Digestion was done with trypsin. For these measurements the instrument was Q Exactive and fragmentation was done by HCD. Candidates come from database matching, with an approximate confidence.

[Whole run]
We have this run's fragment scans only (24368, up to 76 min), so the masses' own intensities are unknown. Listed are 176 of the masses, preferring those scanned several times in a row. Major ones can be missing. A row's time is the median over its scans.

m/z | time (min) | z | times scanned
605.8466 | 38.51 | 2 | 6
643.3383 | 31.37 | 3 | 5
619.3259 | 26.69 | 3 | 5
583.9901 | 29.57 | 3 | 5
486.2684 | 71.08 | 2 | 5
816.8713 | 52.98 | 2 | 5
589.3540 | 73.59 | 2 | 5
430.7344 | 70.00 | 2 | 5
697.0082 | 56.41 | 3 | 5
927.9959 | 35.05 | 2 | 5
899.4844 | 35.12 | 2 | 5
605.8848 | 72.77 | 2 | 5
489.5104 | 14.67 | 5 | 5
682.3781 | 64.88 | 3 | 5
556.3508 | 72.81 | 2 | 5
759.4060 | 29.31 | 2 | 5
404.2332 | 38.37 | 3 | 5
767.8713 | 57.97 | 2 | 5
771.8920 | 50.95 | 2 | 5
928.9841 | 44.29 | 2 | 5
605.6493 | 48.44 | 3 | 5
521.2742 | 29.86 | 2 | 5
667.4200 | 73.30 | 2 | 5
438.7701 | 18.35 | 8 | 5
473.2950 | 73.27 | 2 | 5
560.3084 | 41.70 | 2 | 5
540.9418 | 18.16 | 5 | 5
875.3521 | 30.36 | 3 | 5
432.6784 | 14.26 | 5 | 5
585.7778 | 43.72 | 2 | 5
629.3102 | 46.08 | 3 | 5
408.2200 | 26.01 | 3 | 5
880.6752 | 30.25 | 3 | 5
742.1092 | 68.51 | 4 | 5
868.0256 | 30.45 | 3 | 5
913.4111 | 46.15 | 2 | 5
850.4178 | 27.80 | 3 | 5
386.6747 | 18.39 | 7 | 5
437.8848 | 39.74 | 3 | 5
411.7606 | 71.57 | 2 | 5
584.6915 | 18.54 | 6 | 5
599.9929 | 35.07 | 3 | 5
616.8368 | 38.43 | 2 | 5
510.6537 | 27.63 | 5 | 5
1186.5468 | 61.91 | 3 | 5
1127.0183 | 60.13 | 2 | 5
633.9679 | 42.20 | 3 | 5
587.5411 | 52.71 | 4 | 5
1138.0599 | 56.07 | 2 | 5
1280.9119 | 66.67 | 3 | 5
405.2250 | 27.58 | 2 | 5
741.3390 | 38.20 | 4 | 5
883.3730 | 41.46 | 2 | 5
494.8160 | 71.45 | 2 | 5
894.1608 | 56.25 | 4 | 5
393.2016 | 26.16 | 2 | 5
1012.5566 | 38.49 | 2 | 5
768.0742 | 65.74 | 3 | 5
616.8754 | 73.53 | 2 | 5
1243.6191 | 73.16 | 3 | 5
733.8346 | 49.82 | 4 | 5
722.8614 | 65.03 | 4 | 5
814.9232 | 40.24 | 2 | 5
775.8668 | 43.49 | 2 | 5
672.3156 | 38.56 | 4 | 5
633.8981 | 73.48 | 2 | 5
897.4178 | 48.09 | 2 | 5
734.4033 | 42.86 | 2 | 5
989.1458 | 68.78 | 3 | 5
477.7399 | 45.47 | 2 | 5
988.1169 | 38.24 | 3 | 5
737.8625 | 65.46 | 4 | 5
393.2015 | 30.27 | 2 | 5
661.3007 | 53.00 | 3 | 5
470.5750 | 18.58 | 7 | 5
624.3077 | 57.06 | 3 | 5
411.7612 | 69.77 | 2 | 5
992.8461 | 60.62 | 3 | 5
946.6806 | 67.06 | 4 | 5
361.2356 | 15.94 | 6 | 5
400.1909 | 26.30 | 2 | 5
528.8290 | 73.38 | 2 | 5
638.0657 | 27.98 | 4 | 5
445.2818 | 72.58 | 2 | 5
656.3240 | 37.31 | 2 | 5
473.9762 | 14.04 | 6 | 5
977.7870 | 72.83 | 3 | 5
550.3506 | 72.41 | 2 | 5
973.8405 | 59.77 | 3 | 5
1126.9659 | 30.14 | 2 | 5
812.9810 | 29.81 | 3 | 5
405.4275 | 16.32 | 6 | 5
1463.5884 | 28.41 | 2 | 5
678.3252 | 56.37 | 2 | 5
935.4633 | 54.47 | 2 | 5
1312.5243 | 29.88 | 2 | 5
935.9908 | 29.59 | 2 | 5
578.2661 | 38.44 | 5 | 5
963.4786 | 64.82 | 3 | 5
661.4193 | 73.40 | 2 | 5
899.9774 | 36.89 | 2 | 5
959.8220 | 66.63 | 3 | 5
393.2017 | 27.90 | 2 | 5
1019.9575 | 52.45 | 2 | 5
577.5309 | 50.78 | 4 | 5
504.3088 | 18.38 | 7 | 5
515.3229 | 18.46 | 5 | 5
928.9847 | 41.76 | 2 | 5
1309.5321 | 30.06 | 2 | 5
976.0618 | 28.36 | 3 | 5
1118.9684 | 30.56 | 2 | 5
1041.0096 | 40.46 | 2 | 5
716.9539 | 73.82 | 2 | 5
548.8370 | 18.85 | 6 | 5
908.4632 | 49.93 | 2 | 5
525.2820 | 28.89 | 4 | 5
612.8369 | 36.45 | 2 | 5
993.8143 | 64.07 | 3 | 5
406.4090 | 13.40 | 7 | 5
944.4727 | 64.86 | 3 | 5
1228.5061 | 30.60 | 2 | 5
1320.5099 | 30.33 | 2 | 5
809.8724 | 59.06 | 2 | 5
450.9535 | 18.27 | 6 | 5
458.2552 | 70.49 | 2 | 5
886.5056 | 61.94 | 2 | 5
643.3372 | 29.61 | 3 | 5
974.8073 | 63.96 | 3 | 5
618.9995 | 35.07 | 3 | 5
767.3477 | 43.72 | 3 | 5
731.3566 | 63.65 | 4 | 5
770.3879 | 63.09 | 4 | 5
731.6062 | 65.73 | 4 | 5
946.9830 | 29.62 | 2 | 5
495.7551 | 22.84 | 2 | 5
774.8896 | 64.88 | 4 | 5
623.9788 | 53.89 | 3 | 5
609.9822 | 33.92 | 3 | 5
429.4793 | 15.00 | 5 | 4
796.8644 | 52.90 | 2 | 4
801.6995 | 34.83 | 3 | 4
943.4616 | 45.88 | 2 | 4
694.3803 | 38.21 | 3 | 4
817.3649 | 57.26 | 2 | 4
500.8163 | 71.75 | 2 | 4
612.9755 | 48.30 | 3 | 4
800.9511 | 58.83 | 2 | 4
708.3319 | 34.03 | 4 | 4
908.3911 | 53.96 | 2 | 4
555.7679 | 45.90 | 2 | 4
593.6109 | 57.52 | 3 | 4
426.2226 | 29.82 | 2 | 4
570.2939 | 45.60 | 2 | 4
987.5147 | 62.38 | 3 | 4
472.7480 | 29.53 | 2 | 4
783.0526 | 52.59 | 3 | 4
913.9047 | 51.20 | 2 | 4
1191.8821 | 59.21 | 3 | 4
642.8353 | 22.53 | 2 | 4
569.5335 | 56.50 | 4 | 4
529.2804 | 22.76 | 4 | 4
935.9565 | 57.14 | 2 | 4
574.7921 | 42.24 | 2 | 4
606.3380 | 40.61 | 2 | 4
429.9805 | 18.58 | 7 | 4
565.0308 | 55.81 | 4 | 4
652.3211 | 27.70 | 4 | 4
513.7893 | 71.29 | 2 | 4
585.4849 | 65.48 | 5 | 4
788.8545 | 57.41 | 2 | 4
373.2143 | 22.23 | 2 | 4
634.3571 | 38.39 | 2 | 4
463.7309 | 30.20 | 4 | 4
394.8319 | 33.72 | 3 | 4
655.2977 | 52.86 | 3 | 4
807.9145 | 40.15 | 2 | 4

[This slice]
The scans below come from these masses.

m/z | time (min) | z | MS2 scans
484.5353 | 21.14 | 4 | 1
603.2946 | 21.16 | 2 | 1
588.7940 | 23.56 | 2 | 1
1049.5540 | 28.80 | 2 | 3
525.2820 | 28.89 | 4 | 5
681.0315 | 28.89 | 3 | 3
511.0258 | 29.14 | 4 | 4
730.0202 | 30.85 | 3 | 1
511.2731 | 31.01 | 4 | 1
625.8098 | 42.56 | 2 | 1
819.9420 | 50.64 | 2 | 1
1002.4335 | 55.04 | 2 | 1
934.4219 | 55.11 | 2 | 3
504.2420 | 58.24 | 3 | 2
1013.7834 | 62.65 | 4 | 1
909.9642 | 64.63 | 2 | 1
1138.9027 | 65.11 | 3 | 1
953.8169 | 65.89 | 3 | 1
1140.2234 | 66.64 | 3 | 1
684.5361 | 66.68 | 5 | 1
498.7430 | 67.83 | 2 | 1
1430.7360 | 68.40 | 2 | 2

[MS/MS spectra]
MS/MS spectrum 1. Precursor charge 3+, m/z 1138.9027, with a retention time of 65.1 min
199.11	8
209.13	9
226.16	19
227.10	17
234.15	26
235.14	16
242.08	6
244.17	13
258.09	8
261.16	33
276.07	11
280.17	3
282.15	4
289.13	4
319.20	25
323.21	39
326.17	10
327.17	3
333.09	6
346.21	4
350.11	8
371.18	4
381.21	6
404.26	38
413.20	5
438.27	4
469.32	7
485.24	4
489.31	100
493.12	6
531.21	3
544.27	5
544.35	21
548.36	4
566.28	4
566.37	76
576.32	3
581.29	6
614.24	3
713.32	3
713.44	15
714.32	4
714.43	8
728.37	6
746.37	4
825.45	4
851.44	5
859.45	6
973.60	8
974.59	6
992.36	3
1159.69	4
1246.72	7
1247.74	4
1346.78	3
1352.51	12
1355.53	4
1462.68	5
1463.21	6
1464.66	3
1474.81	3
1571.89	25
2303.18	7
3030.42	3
Sequence: VESKYGPPC[+57.0215]PPC[+57.0215]PAPEFEGGPSVFLFPPKPK via the M+2 peak, 60%
Marked peaks:
226.16: y2-H2O
244.17: y2
469.32: y4
566.37: y5
713.44: y6
1159.69: y10

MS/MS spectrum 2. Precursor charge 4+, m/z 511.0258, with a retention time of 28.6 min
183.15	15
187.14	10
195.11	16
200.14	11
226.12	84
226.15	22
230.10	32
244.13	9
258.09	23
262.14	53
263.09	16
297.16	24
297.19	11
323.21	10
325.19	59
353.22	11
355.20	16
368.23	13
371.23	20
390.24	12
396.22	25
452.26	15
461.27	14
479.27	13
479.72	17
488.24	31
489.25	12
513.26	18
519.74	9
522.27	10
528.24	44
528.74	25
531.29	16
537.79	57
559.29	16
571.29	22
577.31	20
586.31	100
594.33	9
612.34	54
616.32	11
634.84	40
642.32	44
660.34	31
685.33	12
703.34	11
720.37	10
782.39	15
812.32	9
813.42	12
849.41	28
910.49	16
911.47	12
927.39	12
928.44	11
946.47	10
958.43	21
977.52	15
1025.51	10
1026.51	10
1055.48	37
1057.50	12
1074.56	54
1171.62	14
Sequence: APQVYTIPPPKEQMAKDK, 99%
Marked peaks:
195.11: internal-PP
200.14: internal-AK
226.12: internal-PQ
244.13: y2-H2O
262.14: y2
297.16: b3
323.21: internal-PPK
325.19: internal-PQV
355.20: internal-PKE
368.23: a4
390.24: y3
396.22: b4
461.27: y4
489.25: y8++
531.29: a5
537.79: y9++
559.29: b5
577.31: y10-H2O++
586.31: y10++
634.84: y11++
642.32: b6-H2O
660.34: b6
685.33: internal-PKEQMA
703.34: y6-NH3
720.37: y6
849.41: y7
977.52: y8
1074.56: y9
1171.62: y10
Another precursor seems to contribute: KLEPSGPISTINPC[+57.0215]PPC[+57.0215]KEC[+57.0215]HK, 5+, precursor 510.65. Ions: b3 371.23, b6 612.34, y7 958.43, y8 1055.48

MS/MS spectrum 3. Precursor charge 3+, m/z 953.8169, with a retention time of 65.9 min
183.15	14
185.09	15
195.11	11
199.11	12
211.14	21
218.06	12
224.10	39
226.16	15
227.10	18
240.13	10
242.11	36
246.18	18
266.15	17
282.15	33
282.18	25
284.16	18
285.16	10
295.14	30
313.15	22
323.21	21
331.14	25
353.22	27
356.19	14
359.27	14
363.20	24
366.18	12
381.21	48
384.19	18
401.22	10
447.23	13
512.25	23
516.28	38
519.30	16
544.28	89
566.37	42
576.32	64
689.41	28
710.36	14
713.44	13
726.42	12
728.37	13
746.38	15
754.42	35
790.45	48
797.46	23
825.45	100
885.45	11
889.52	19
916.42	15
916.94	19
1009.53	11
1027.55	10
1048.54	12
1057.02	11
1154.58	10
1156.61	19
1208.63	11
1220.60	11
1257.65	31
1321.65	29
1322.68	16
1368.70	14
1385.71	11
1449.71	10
Sequence: TTPPSVYPLAPGSAAQTN[-17.0265]SM[+15.9949]VTLGC[+57.0215]LVK, 35%
Marked peaks:
185.09: b2-H2O
224.10: internal-PGS-H2O
242.11: internal-PGS
246.18: y2
266.15: internal-PSV-H2O
282.15: b3-H2O
282.18: internal-PLA
284.16: internal-PSV
313.15: internal-APGS
331.14: internal-LGC[+57.0215]
359.27: y3
381.21: internal-PPSV
384.19: internal-PGSAA
447.23: internal-PSVY
512.25: internal-PGSAAQ
519.30: y4
544.28: internal-PPSVY
576.32: y5
689.41: y6
728.37: b7-H2O
746.38: b7
790.45: y7
889.52: y8
916.94: y18++
1009.53: b10-H2O
1027.55: b10
1048.54: y21-H2O++
1156.61: y11-CH4SO
1220.60: y11
1257.65: y12-CH4SO
1321.65: y12
1385.71: y13-CH4SO
1449.71: y13

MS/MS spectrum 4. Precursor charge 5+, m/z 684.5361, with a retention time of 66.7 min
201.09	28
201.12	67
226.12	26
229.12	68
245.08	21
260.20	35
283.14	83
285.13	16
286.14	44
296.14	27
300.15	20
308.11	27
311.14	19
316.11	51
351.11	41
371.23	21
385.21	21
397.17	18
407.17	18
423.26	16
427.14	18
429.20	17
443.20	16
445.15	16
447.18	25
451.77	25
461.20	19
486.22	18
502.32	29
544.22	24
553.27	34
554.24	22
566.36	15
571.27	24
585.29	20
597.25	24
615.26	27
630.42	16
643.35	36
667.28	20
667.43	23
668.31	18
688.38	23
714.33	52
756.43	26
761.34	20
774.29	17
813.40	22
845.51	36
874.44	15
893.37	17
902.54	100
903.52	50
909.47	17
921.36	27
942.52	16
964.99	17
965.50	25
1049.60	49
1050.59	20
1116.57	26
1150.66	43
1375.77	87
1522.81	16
Sequence: MEAEDLGIYFC[+57.0215]SQTTHVPWTFGGGTKLEIK via the M+3 peak, 60%
Marked peaks:
260.20: y2
371.23: y3-H2O
423.26: y8++
451.77: y9++
502.32: y4
630.42: y5
845.51: y8
902.54: y9
1049.60: y10
1150.66: y11

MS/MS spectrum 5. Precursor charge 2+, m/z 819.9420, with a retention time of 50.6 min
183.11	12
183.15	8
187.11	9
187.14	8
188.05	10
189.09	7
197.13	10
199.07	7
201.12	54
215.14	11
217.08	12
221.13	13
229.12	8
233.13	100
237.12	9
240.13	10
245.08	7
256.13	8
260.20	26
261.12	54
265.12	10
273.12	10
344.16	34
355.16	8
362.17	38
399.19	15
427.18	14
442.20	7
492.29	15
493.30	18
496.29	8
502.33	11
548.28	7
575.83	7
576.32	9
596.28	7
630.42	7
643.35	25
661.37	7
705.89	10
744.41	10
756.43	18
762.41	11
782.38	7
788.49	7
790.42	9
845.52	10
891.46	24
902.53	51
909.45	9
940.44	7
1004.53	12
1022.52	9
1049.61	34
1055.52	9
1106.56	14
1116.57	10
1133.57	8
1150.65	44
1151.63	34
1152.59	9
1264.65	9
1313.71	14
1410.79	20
Sequence: EVPYTFGGGTKLEIK, 99%
Marked peaks:
201.12: a2
229.12: b2
260.20: y2
273.12: internal-GGGT
344.16: internal-PYT-H2O
362.17: internal-PYT
502.33: y4
575.83: y11++
630.42: y5
705.89: y13++
788.49: y7
845.52: y8
902.53: y9
1049.61: y10
1150.65: y11
1313.71: y12
1410.79: y13

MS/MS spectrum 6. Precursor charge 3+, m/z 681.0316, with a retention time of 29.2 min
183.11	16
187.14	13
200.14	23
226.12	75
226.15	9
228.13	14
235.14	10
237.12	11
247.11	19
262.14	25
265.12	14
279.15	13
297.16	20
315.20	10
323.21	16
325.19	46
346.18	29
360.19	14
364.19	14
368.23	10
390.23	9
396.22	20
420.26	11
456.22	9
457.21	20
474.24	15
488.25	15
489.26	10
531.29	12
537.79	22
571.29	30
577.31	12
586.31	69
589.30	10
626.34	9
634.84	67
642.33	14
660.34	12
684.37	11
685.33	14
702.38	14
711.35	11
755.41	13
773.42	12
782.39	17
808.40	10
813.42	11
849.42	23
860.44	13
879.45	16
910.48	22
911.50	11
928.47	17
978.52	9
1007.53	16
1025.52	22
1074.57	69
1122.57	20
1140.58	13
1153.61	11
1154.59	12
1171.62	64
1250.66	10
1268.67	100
Same neutral mass as scan 2, in a different charge state. Shared peaks include scan 2's y3, y7, y8++, y9, y9++, y10, y10++ and y11++.
Sequence: APQVYTIPPPKEQMAKDK, 99%
Marked peaks:
200.14: internal-AK
226.12: internal-PQ
226.15: internal-PK
228.13: internal-QV
237.12: internal-YT-CO
247.11: internal-YT-H2O
262.14: y2
265.12: internal-YT
279.15: b3-H2O
297.16: b3
323.21: internal-PPK
325.19: internal-PQV
346.18: internal-VYT-H2O
364.19: internal-VYT
368.23: a4
390.23: y3
396.22: b4
420.26: internal-PPPK
488.25: internal-PQVY
489.26: y8++
537.79: y9++
577.31: y10-H2O++
586.31: y10++
634.84: y11++
642.33: b6-H2O
660.34: b6
685.33: internal-PKEQMA
702.38: internal-PQVYTI
711.35: internal-PPKEQM
755.41: b7-H2O
773.42: b7
849.42: y7
1074.57: y9
1153.61: y10-H2O
1154.59: y10-NH3
1171.62: y10
1250.66: y11-H2O
1268.67: y11

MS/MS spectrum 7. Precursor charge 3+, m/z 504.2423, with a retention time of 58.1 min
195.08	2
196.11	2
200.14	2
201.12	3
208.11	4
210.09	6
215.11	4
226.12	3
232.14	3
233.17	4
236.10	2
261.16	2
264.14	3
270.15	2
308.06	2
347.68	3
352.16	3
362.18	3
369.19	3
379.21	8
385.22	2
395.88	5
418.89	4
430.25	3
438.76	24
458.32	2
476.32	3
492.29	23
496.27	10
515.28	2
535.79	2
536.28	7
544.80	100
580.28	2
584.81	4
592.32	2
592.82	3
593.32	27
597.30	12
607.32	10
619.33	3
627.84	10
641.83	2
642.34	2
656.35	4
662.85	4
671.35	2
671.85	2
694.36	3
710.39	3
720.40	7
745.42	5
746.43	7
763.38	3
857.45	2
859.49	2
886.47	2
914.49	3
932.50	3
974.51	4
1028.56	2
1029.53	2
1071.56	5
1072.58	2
Sequence: ASS[+79.9663]PPDRIDIFGR, 98%
Marked peaks:
215.11: y2-NH3
232.14: y2
233.17: internal-IF-CO
261.16: internal-IF
308.06: b3-H2O
362.18: y3-NH3
379.21: y3
385.22: internal-DRI
395.88: y10+++
430.25: y7-NH3++
438.76: y7++
492.29: y4
496.27: y8++
535.79: y9-H2O++
536.28: y9-NH3++
544.80: y9++
584.81: y10-NH3++
593.32: y10++
597.30: internal-PDRID
607.32: y5
627.84: y11-H3PO4++
671.35: y12-H3PO4++
671.85: y12-H3PO4++ 13C
694.36: internal-PPDRID
710.39: internal-PDRIDI
720.40: y6
974.51: y8-NH3
1071.56: y9-NH3

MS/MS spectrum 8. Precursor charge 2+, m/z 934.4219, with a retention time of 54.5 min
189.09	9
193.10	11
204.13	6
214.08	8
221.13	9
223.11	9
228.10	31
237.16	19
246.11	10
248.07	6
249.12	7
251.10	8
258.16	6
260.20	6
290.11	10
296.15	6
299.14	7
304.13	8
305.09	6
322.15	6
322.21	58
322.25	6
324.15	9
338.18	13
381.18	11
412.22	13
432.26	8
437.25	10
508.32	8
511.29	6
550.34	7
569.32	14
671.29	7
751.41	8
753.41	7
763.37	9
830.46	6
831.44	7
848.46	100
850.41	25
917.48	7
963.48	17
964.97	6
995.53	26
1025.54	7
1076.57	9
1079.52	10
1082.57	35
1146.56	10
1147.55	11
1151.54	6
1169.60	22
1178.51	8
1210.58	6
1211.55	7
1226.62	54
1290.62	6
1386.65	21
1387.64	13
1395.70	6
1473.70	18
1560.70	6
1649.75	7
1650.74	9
Sequence: TSGYTFTEYTM[+15.9949]HWVK via the M+1 peak, 50%
Marked peaks:
189.09: b2
228.10: b3-H2O
246.11: b3
432.26: y3
569.32: y4
753.41: y6-CH4SO
1146.56: y9-CH4SO
1147.55: y9-CH4SO 13C

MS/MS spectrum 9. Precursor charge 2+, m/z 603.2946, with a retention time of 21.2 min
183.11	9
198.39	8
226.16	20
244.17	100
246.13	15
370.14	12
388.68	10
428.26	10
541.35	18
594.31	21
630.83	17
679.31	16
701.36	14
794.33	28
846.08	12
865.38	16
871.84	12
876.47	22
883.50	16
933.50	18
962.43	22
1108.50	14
Sequence: no reliable match

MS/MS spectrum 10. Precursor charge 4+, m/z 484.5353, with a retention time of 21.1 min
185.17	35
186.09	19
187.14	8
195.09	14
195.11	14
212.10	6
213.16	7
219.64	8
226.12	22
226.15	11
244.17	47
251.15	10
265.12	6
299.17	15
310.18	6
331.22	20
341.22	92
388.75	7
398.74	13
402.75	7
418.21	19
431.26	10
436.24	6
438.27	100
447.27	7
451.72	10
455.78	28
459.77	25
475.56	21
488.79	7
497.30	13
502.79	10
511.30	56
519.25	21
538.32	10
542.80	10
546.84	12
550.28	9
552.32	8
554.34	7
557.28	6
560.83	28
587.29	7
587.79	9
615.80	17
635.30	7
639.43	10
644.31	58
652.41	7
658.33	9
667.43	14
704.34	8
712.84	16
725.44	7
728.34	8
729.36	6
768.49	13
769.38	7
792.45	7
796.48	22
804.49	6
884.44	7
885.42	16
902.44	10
Sequence: [+57.0215]-TKGRPKAPQVYTIPPPK, 25%; else TK[+57.0215]GRPKAPQVYTIPPPK, 25%; else TKGRPK[+57.0215]APQVYTIPPPK, 25%
Marked peaks, taking the likeliest candidate:
219.64: y4++
226.15: y2-H2O
244.17: y2
341.22: y3
398.74: b7++
438.27: y4
447.27: b8++
502.79: b9-NH3++
511.30: b9++
552.32: b10-NH3++
560.83: b10++
652.41: y6
725.44: b6
768.49: a7
796.48: b7

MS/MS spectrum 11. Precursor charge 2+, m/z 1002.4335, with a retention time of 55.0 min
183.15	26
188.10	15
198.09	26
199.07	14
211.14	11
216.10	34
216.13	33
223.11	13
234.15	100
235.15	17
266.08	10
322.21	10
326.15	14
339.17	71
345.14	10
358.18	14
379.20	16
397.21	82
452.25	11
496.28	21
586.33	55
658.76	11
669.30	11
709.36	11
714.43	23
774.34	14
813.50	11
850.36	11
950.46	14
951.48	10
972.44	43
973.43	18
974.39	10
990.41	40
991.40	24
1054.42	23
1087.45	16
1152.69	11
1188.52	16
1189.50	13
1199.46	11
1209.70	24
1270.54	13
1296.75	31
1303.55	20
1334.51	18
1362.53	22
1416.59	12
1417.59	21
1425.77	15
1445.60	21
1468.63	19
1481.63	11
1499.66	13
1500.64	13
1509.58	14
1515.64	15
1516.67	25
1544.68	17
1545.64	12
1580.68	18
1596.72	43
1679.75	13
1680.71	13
Sequence: no peptide assigned

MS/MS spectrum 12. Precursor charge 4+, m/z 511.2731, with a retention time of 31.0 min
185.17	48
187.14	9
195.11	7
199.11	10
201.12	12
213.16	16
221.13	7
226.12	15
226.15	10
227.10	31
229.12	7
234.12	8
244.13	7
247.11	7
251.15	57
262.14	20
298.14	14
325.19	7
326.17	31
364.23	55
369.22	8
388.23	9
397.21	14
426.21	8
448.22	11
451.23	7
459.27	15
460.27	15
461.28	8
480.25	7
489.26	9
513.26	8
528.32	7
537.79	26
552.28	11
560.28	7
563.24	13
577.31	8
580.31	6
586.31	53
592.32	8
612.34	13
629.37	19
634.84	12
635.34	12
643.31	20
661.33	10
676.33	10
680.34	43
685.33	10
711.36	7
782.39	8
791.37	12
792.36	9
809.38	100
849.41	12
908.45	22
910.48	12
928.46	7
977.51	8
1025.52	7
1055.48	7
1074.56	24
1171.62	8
Against scan 2, this peptide measures about 0.99 Da heavier. The peaks in common include that scan's y7, y8, y8++, y9, y9++, y10, y10++ and y11++. Shifted by that mass: scan 2's b3 to 298.14, b4 to 397.21, b5 to 560.28, b6 to 661.33.
Sequence: APQ[+0.9840]VYTIPPPKEQMAKDK, 90%
Marked peaks:
244.13: y2-H2O
262.14: y2
298.14: b3
326.17: internal-PQ[+0.9840]V
369.22: a4
397.21: b4
480.25: y8-H2O++
489.26: y8++
537.79: y9++
560.28: b5
577.31: y10-H2O++
580.31: internal-PPKEQ
586.31: y10++
592.32: y5
634.84: y11++
635.34: y11++ 13C
643.31: b6-H2O
661.33: b6
685.33: internal-PKEQMA
782.39: b14-H2O++
849.41: y7
977.51: y8
1074.56: y9
1171.62: y10

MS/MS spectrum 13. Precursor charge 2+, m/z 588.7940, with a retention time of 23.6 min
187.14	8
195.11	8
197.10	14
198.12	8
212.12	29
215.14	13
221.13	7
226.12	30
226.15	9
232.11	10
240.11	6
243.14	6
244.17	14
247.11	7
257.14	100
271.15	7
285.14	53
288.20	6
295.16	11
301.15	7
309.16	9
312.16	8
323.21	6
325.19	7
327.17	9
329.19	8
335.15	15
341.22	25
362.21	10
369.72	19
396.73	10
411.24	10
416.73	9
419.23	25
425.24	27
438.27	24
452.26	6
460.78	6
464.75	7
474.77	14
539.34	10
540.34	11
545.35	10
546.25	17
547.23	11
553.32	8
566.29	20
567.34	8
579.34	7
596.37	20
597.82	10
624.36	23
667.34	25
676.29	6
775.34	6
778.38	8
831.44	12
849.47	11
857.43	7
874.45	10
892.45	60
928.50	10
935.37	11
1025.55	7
Sequence: HFPQTFGGGTK, 99%
Marked peaks:
257.14: a2
285.14: b2
309.16: internal-PQT-H2O
327.17: internal-PQT
362.21: y4
419.23: y5
566.29: y6
667.34: y7
778.38: y8-NH3
874.45: y9-H2O
892.45: y9

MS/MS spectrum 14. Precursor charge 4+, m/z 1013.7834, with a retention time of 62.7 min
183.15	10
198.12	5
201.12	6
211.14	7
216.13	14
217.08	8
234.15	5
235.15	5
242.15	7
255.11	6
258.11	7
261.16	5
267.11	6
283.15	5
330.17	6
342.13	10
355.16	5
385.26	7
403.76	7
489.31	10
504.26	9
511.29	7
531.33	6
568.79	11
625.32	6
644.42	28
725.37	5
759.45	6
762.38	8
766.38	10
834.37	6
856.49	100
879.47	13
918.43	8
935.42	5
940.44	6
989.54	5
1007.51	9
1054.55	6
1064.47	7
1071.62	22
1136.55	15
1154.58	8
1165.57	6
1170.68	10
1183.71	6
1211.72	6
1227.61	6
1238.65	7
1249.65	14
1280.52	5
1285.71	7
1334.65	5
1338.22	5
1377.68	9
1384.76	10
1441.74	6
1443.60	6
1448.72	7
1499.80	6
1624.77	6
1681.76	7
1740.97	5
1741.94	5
Sequence: KLHEEEIQELQAQIQEQHVQ[+0.9840]IDVDVSKPDLTAALR, 75%; else KLHEEEIQELQAQIQEQ[+0.9840]HVQIDVDVSKPDLTAALR, 5%; else KLHEEEIQELQAQIQ[+0.9840]EQHVQIDVDVSKPDLTAALR, 5%
Marked peaks, taking the likeliest candidate:
198.12: internal-SK-H2O
216.13: internal-SK
242.15: internal-IQ
258.11: internal-QE
267.11: internal-HE
330.17: internal-DLT
504.26: b8++
531.33: y5
568.79: b9++
625.32: b10++
644.42: y6
766.38: b6
856.49: y8
879.47: b7
989.54: y18++
1007.51: b8
1071.62: y10
1136.55: b9
1170.68: y11
1238.65: y22++
1249.65: b10
1285.71: y12
1334.65: b22++
1338.22: y24++
1377.68: b11
1384.76: y13
1441.74: b24++
1448.72: b12
1499.80: y14
1741.94: y16

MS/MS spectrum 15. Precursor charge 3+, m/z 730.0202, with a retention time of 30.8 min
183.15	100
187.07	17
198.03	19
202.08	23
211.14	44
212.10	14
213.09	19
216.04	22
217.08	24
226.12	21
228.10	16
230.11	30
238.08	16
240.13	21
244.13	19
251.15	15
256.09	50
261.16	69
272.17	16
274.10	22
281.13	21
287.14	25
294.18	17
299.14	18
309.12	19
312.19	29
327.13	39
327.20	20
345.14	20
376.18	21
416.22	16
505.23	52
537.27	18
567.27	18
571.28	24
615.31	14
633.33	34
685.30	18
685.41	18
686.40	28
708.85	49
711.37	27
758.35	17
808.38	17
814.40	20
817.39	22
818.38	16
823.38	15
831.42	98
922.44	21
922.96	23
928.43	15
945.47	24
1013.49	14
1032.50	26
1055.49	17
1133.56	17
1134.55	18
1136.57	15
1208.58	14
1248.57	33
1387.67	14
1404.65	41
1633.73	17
Sequence: AN[+0.9840]GTPITQGVDTSNPTKEDNK, 98%
Marked peaks:
183.15: internal-PI-CO
187.07: b2
202.08: internal-SN
211.14: internal-PI
212.10: internal-NP
217.08: internal-DT
230.11: internal-TQ
244.13: y2-NH3
256.09: internal-N[+0.9840]GT-H2O
261.16: y2
274.10: internal-N[+0.9840]GT
281.13: internal-SNP-H2O
287.14: internal-TQG
294.18: internal-TPI-H2O
299.14: internal-SNP
312.19: internal-TPI
327.13: b4-H2O
327.20: internal-PTK
345.14: b4
376.18: y3
416.22: y7++
505.23: y4
537.27: b6-H2O
567.27: y10++
571.28: internal-PTKED
615.31: y5-H2O
633.33: y5
758.35: y14-NH3++
808.38: y15-H2O++
814.40: y7-NH3
817.39: y15++
823.38: b9-H2O
831.42: y7
922.44: y17++
928.43: y8-NH3
945.47: y8
1032.50: y9
1055.49: b11
1133.56: y10
1248.57: y11
1404.65: y13

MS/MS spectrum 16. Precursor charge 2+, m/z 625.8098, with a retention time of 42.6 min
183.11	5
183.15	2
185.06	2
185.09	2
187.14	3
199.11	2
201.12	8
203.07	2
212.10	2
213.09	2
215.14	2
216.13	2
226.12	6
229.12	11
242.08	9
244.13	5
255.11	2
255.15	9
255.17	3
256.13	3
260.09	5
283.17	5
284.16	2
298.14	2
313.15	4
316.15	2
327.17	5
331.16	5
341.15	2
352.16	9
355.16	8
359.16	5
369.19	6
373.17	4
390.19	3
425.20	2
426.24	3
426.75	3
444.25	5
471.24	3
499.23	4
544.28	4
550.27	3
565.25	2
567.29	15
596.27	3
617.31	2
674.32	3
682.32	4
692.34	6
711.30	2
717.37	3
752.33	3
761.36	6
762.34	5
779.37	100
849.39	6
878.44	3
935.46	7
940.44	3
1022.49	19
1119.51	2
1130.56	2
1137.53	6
Sequence: LDSGVPDRFTGS, 90%
Marked peaks:
185.06: internal-DS-H2O
185.09: internal-PD-CO
201.12: a2
203.07: internal-DS
213.09: internal-PD
226.12: internal-SGV-H2O
229.12: b2
242.08: internal-DSG-H2O
244.13: internal-SGV
260.09: internal-DSG
298.14: b3-H2O
316.15: b3
355.16: b4-H2O
359.16: internal-DSGV
369.19: internal-PDR
373.17: b4
390.19: y7++
550.27: y5-NH3
567.29: y5
682.32: y6
761.36: y7-H2O
762.34: y7-NH3
779.37: y7
878.44: y8
935.46: y9
1022.49: y10
1119.51: y11-H2O
1137.53: y11

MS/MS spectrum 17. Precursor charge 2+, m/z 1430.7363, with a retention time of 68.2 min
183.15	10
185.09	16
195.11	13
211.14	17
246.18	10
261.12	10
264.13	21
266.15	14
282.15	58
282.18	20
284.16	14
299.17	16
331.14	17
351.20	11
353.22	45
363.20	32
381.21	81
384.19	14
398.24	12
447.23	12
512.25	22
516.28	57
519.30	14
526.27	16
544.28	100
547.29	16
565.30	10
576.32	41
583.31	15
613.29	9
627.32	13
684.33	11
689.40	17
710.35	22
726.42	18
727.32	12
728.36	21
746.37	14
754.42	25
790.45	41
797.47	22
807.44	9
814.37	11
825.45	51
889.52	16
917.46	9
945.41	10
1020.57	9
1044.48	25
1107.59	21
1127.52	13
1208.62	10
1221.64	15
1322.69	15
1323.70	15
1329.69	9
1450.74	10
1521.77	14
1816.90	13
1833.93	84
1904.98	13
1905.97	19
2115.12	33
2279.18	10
Sequence: TTPPSVYPLAPGSAAQTNSMVTLGC[+57.0215]LVK, 99%
Marked peaks:
185.09: b2-H2O
246.18: y2
266.15: internal-PSV-H2O
282.15: b3-H2O
282.18: internal-PLA
284.16: internal-PSV
331.14: internal-LGC[+57.0215]
381.21: internal-PPSV
384.19: internal-PGSAA
447.23: internal-PSVY
512.25: internal-PGSAAQ
519.30: y4
544.28: internal-PPSVY
565.30: b6-H2O
576.32: y5
583.31: b6
689.40: y6
728.36: b7-H2O
746.37: b7
790.45: y7
889.52: y8
917.46: y18++
1020.57: y9
1107.59: y10
1221.64: y11
1322.69: y12
1323.70: y12 13C
1329.69: y26++
1450.74: y13
1521.77: y14
1816.90: y18-NH3
1833.93: y18
1904.98: y19
1905.97: y19 13C
2115.12: y21

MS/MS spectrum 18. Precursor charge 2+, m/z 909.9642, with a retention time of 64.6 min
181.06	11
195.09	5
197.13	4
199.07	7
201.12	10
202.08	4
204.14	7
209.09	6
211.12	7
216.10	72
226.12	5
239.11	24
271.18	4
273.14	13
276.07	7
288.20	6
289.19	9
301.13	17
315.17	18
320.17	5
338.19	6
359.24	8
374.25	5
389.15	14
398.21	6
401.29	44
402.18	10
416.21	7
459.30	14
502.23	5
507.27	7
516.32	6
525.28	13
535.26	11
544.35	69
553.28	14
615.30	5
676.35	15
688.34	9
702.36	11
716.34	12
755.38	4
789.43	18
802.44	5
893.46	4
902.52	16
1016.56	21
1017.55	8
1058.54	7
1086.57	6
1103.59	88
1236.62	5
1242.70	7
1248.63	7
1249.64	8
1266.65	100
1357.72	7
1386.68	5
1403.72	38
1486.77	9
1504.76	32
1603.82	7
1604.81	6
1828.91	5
Sequence: SQVTHYSNLLC[+57.0215]DLLR, 99%
Marked peaks:
199.07: b2-NH3
201.12: internal-VT
202.08: internal-SN
211.12: internal-TH-CO
216.10: b2
239.11: internal-TH
271.18: y2-NH3
273.14: internal-HY-CO
276.07: internal-C[+57.0215]D
288.20: y2
301.13: internal-HY
315.17: b3
389.15: internal-LC[+57.0215]D
398.21: b4-H2O
401.29: y3
402.18: internal-THY
416.21: b4
516.32: y4
525.28: a5
535.26: b5-H2O
553.28: b5
676.35: y5
688.34: a6
702.36: y11++
716.34: b6
789.43: y6
902.52: y7
1016.56: y8
1086.57: y9-NH3
1103.59: y9
1248.63: y10-H2O
1249.64: y10-H2O 13C
1266.65: y10
1386.68: y11-NH3
1403.72: y11
1504.76: y12
1603.82: y13

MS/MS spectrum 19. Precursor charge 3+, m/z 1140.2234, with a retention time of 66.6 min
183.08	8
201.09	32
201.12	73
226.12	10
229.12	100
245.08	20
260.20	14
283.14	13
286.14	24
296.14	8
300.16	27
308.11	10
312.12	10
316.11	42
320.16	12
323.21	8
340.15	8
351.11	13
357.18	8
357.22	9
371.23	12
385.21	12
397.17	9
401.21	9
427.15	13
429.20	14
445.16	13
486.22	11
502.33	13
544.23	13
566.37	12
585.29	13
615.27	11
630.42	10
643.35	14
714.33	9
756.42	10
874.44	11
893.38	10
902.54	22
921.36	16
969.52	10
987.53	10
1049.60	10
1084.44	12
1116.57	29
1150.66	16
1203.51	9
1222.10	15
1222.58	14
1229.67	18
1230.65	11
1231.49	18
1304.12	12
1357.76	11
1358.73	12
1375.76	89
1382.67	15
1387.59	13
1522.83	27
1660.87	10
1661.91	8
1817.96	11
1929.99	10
Sequence: MEAEDLGIYFC[+57.0215]SQTTHVPWTFGGGTKLEIK via the M+3 peak, 55%; else VEAEDVGIYYC[+57.0215]FQGIHVPYTFGGGTRLEIK, 5%
Marked peaks, taking the likeliest candidate:
260.20: y2
371.23: y3-H2O
502.33: y4
630.42: y5
902.54: y9
1049.60: y10
1150.66: y11

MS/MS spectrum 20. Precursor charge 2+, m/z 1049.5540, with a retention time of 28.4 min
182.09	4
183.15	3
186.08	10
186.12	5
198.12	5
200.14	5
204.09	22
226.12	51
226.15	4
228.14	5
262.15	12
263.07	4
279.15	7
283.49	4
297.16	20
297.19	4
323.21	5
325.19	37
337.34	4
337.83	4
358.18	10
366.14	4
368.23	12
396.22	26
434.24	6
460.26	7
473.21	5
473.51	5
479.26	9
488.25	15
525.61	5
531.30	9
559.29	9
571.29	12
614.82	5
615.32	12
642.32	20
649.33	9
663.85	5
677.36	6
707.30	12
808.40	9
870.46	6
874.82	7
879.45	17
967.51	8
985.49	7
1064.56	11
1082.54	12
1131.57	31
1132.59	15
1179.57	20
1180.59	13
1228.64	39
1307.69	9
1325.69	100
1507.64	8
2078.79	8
Sequence: APQVYTIPPPKEQMAK[+57.0215]DK, 20%; else APQVYTIPPPKEQM[+57.0215]AKDK, 10%; else APQVYTIPPPKEQMAKD[+57.0215]K, 5%
Marked peaks, taking the likeliest candidate:
279.15: b3-H2O
297.16: b3
323.21: internal-PPK
325.19: internal-PQV
368.23: a4
396.22: b4
488.25: internal-PQVY
559.29: b5
614.82: y10++
642.32: b6-H2O
649.33: y5
677.36: internal-PPPKEQ
870.46: b8
967.51: b9
1131.57: y9
1228.64: y10
1307.69: y11-H2O
1325.69: y11

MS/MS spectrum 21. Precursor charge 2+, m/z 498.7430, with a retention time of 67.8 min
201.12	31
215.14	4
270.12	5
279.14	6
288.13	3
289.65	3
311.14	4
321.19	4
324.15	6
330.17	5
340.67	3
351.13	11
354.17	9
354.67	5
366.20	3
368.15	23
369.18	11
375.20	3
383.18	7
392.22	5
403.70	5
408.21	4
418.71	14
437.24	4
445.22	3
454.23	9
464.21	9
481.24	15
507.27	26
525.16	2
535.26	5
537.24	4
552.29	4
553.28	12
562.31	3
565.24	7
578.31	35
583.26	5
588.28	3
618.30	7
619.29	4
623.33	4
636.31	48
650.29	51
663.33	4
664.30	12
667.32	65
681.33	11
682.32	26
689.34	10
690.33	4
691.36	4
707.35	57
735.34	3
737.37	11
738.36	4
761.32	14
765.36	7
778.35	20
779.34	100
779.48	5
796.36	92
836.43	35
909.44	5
Sequence: SLQ[+0.9840]FSNGSR, 95%
Marked peaks:
201.12: b2
330.17: b3
650.29: y6-NH3
667.32: y6
778.35: y7-H2O
779.34: y7-NH3
796.36: y7
909.44: y8

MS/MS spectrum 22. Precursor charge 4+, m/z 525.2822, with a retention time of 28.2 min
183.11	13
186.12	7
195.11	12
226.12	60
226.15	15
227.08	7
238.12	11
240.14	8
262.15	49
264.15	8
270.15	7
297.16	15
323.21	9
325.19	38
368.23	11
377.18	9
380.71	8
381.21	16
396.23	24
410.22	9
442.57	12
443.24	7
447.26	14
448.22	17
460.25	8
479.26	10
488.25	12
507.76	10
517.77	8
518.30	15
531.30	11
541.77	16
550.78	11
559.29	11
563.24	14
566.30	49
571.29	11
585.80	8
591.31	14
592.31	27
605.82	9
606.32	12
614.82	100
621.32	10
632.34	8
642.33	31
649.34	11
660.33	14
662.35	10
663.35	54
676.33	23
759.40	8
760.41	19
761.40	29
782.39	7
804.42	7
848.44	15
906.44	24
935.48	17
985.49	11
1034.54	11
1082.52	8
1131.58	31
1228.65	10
Against scan 2, the neutral mass is about 57.03 Da heavier. Recurring here: that scan's b3, b4, b5 and b6. Moved by the same mass, divided by the ion's charge: that scan's y3 to 447.26, y4 to 518.30, y7 to 906.44, y8 to 1034.54, y8++ to 517.77.
Sequence: APQVYTIPPPKEQMAK[+57.0215]DK, 55%; else APQVYTIPPPKEQMAKD[+57.0215]K, 10%; else APQVYTIPPPKEQMAKDK[+57.0215], 5%
Marked peaks, taking the likeliest candidate:
195.11: internal-PP
226.12: internal-PQ
226.15: internal-PK
297.16: b3
323.21: internal-PPK
325.19: internal-PQV
368.23: a4
396.23: b4
410.22: y10+++
442.57: y11+++
447.26: y3
488.25: internal-PQVY
517.77: y8++
518.30: y4
531.30: a5
559.29: b5
566.30: y9++
605.82: y10-H2O++
606.32: y10-NH3++
614.82: y10++
632.34: a6
642.33: b6-H2O
649.34: y5
660.33: b6
663.35: y11++
761.40: y13-H2O++
782.39: b14-NH3++
906.44: y7
1034.54: y8
1131.58: y9
1228.65: y10

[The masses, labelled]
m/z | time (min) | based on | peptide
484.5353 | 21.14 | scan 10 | [+57.0215]-TKGRPKAPQVYTIPPPK (only a guess)
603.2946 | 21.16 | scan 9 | unknown
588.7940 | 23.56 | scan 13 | HFPQTFGGGTK
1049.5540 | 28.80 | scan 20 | APQVYTIPPPKEQMAK[+57.0215]DK (only a guess)
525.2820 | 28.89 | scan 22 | APQVYTIPPPKEQMAK[+57.0215]DK (uncertain)
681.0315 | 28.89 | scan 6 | APQVYTIPPPKEQMAKDK
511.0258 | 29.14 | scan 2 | APQVYTIPPPKEQMAKDK
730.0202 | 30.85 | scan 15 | AN[+0.9840]GTPITQGVDTSNPTKEDNK
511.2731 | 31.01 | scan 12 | APQ[+0.9840]VYTIPPPKEQMAKDK
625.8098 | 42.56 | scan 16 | LDSGVPDRFTGS
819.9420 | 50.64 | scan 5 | EVPYTFGGGTKLEIK
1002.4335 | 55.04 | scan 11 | unknown
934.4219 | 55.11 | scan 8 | TSGYTFTEYTM[+15.9949]HWVK via the M+1 peak (uncertain)
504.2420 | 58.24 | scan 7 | ASS[+79.9663]PPDRIDIFGR
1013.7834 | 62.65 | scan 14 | KLHEEEIQELQAQIQEQHVQ[+0.9840]IDVDVSKPDLTAALR (site uncertain)
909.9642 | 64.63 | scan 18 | SQVTHYSNLLC[+57.0215]DLLR
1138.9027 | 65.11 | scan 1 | VESKYGPPC[+57.0215]PPC[+57.0215]PAPEFEGGPSVFLFPPKPK via the M+2 peak (uncertain)
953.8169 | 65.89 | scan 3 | TTPPSVYPLAPGSAAQTN[-17.0265]SM[+15.9949]VTLGC[+57.0215]LVK (only a guess)
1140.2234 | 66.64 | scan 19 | MEAEDLGIYFC[+57.0215]SQTTHVPWTFGGGTKLEIK via the M+3 peak (uncertain)
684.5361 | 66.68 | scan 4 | MEAEDLGIYFC[+57.0215]SQTTHVPWTFGGGTKLEIK via the M+3 peak (uncertain)
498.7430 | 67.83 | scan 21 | SLQ[+0.9840]FSNGSR
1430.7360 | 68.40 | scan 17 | TTPPSVYPLAPGSAAQTNSMVTLGC[+57.0215]LVK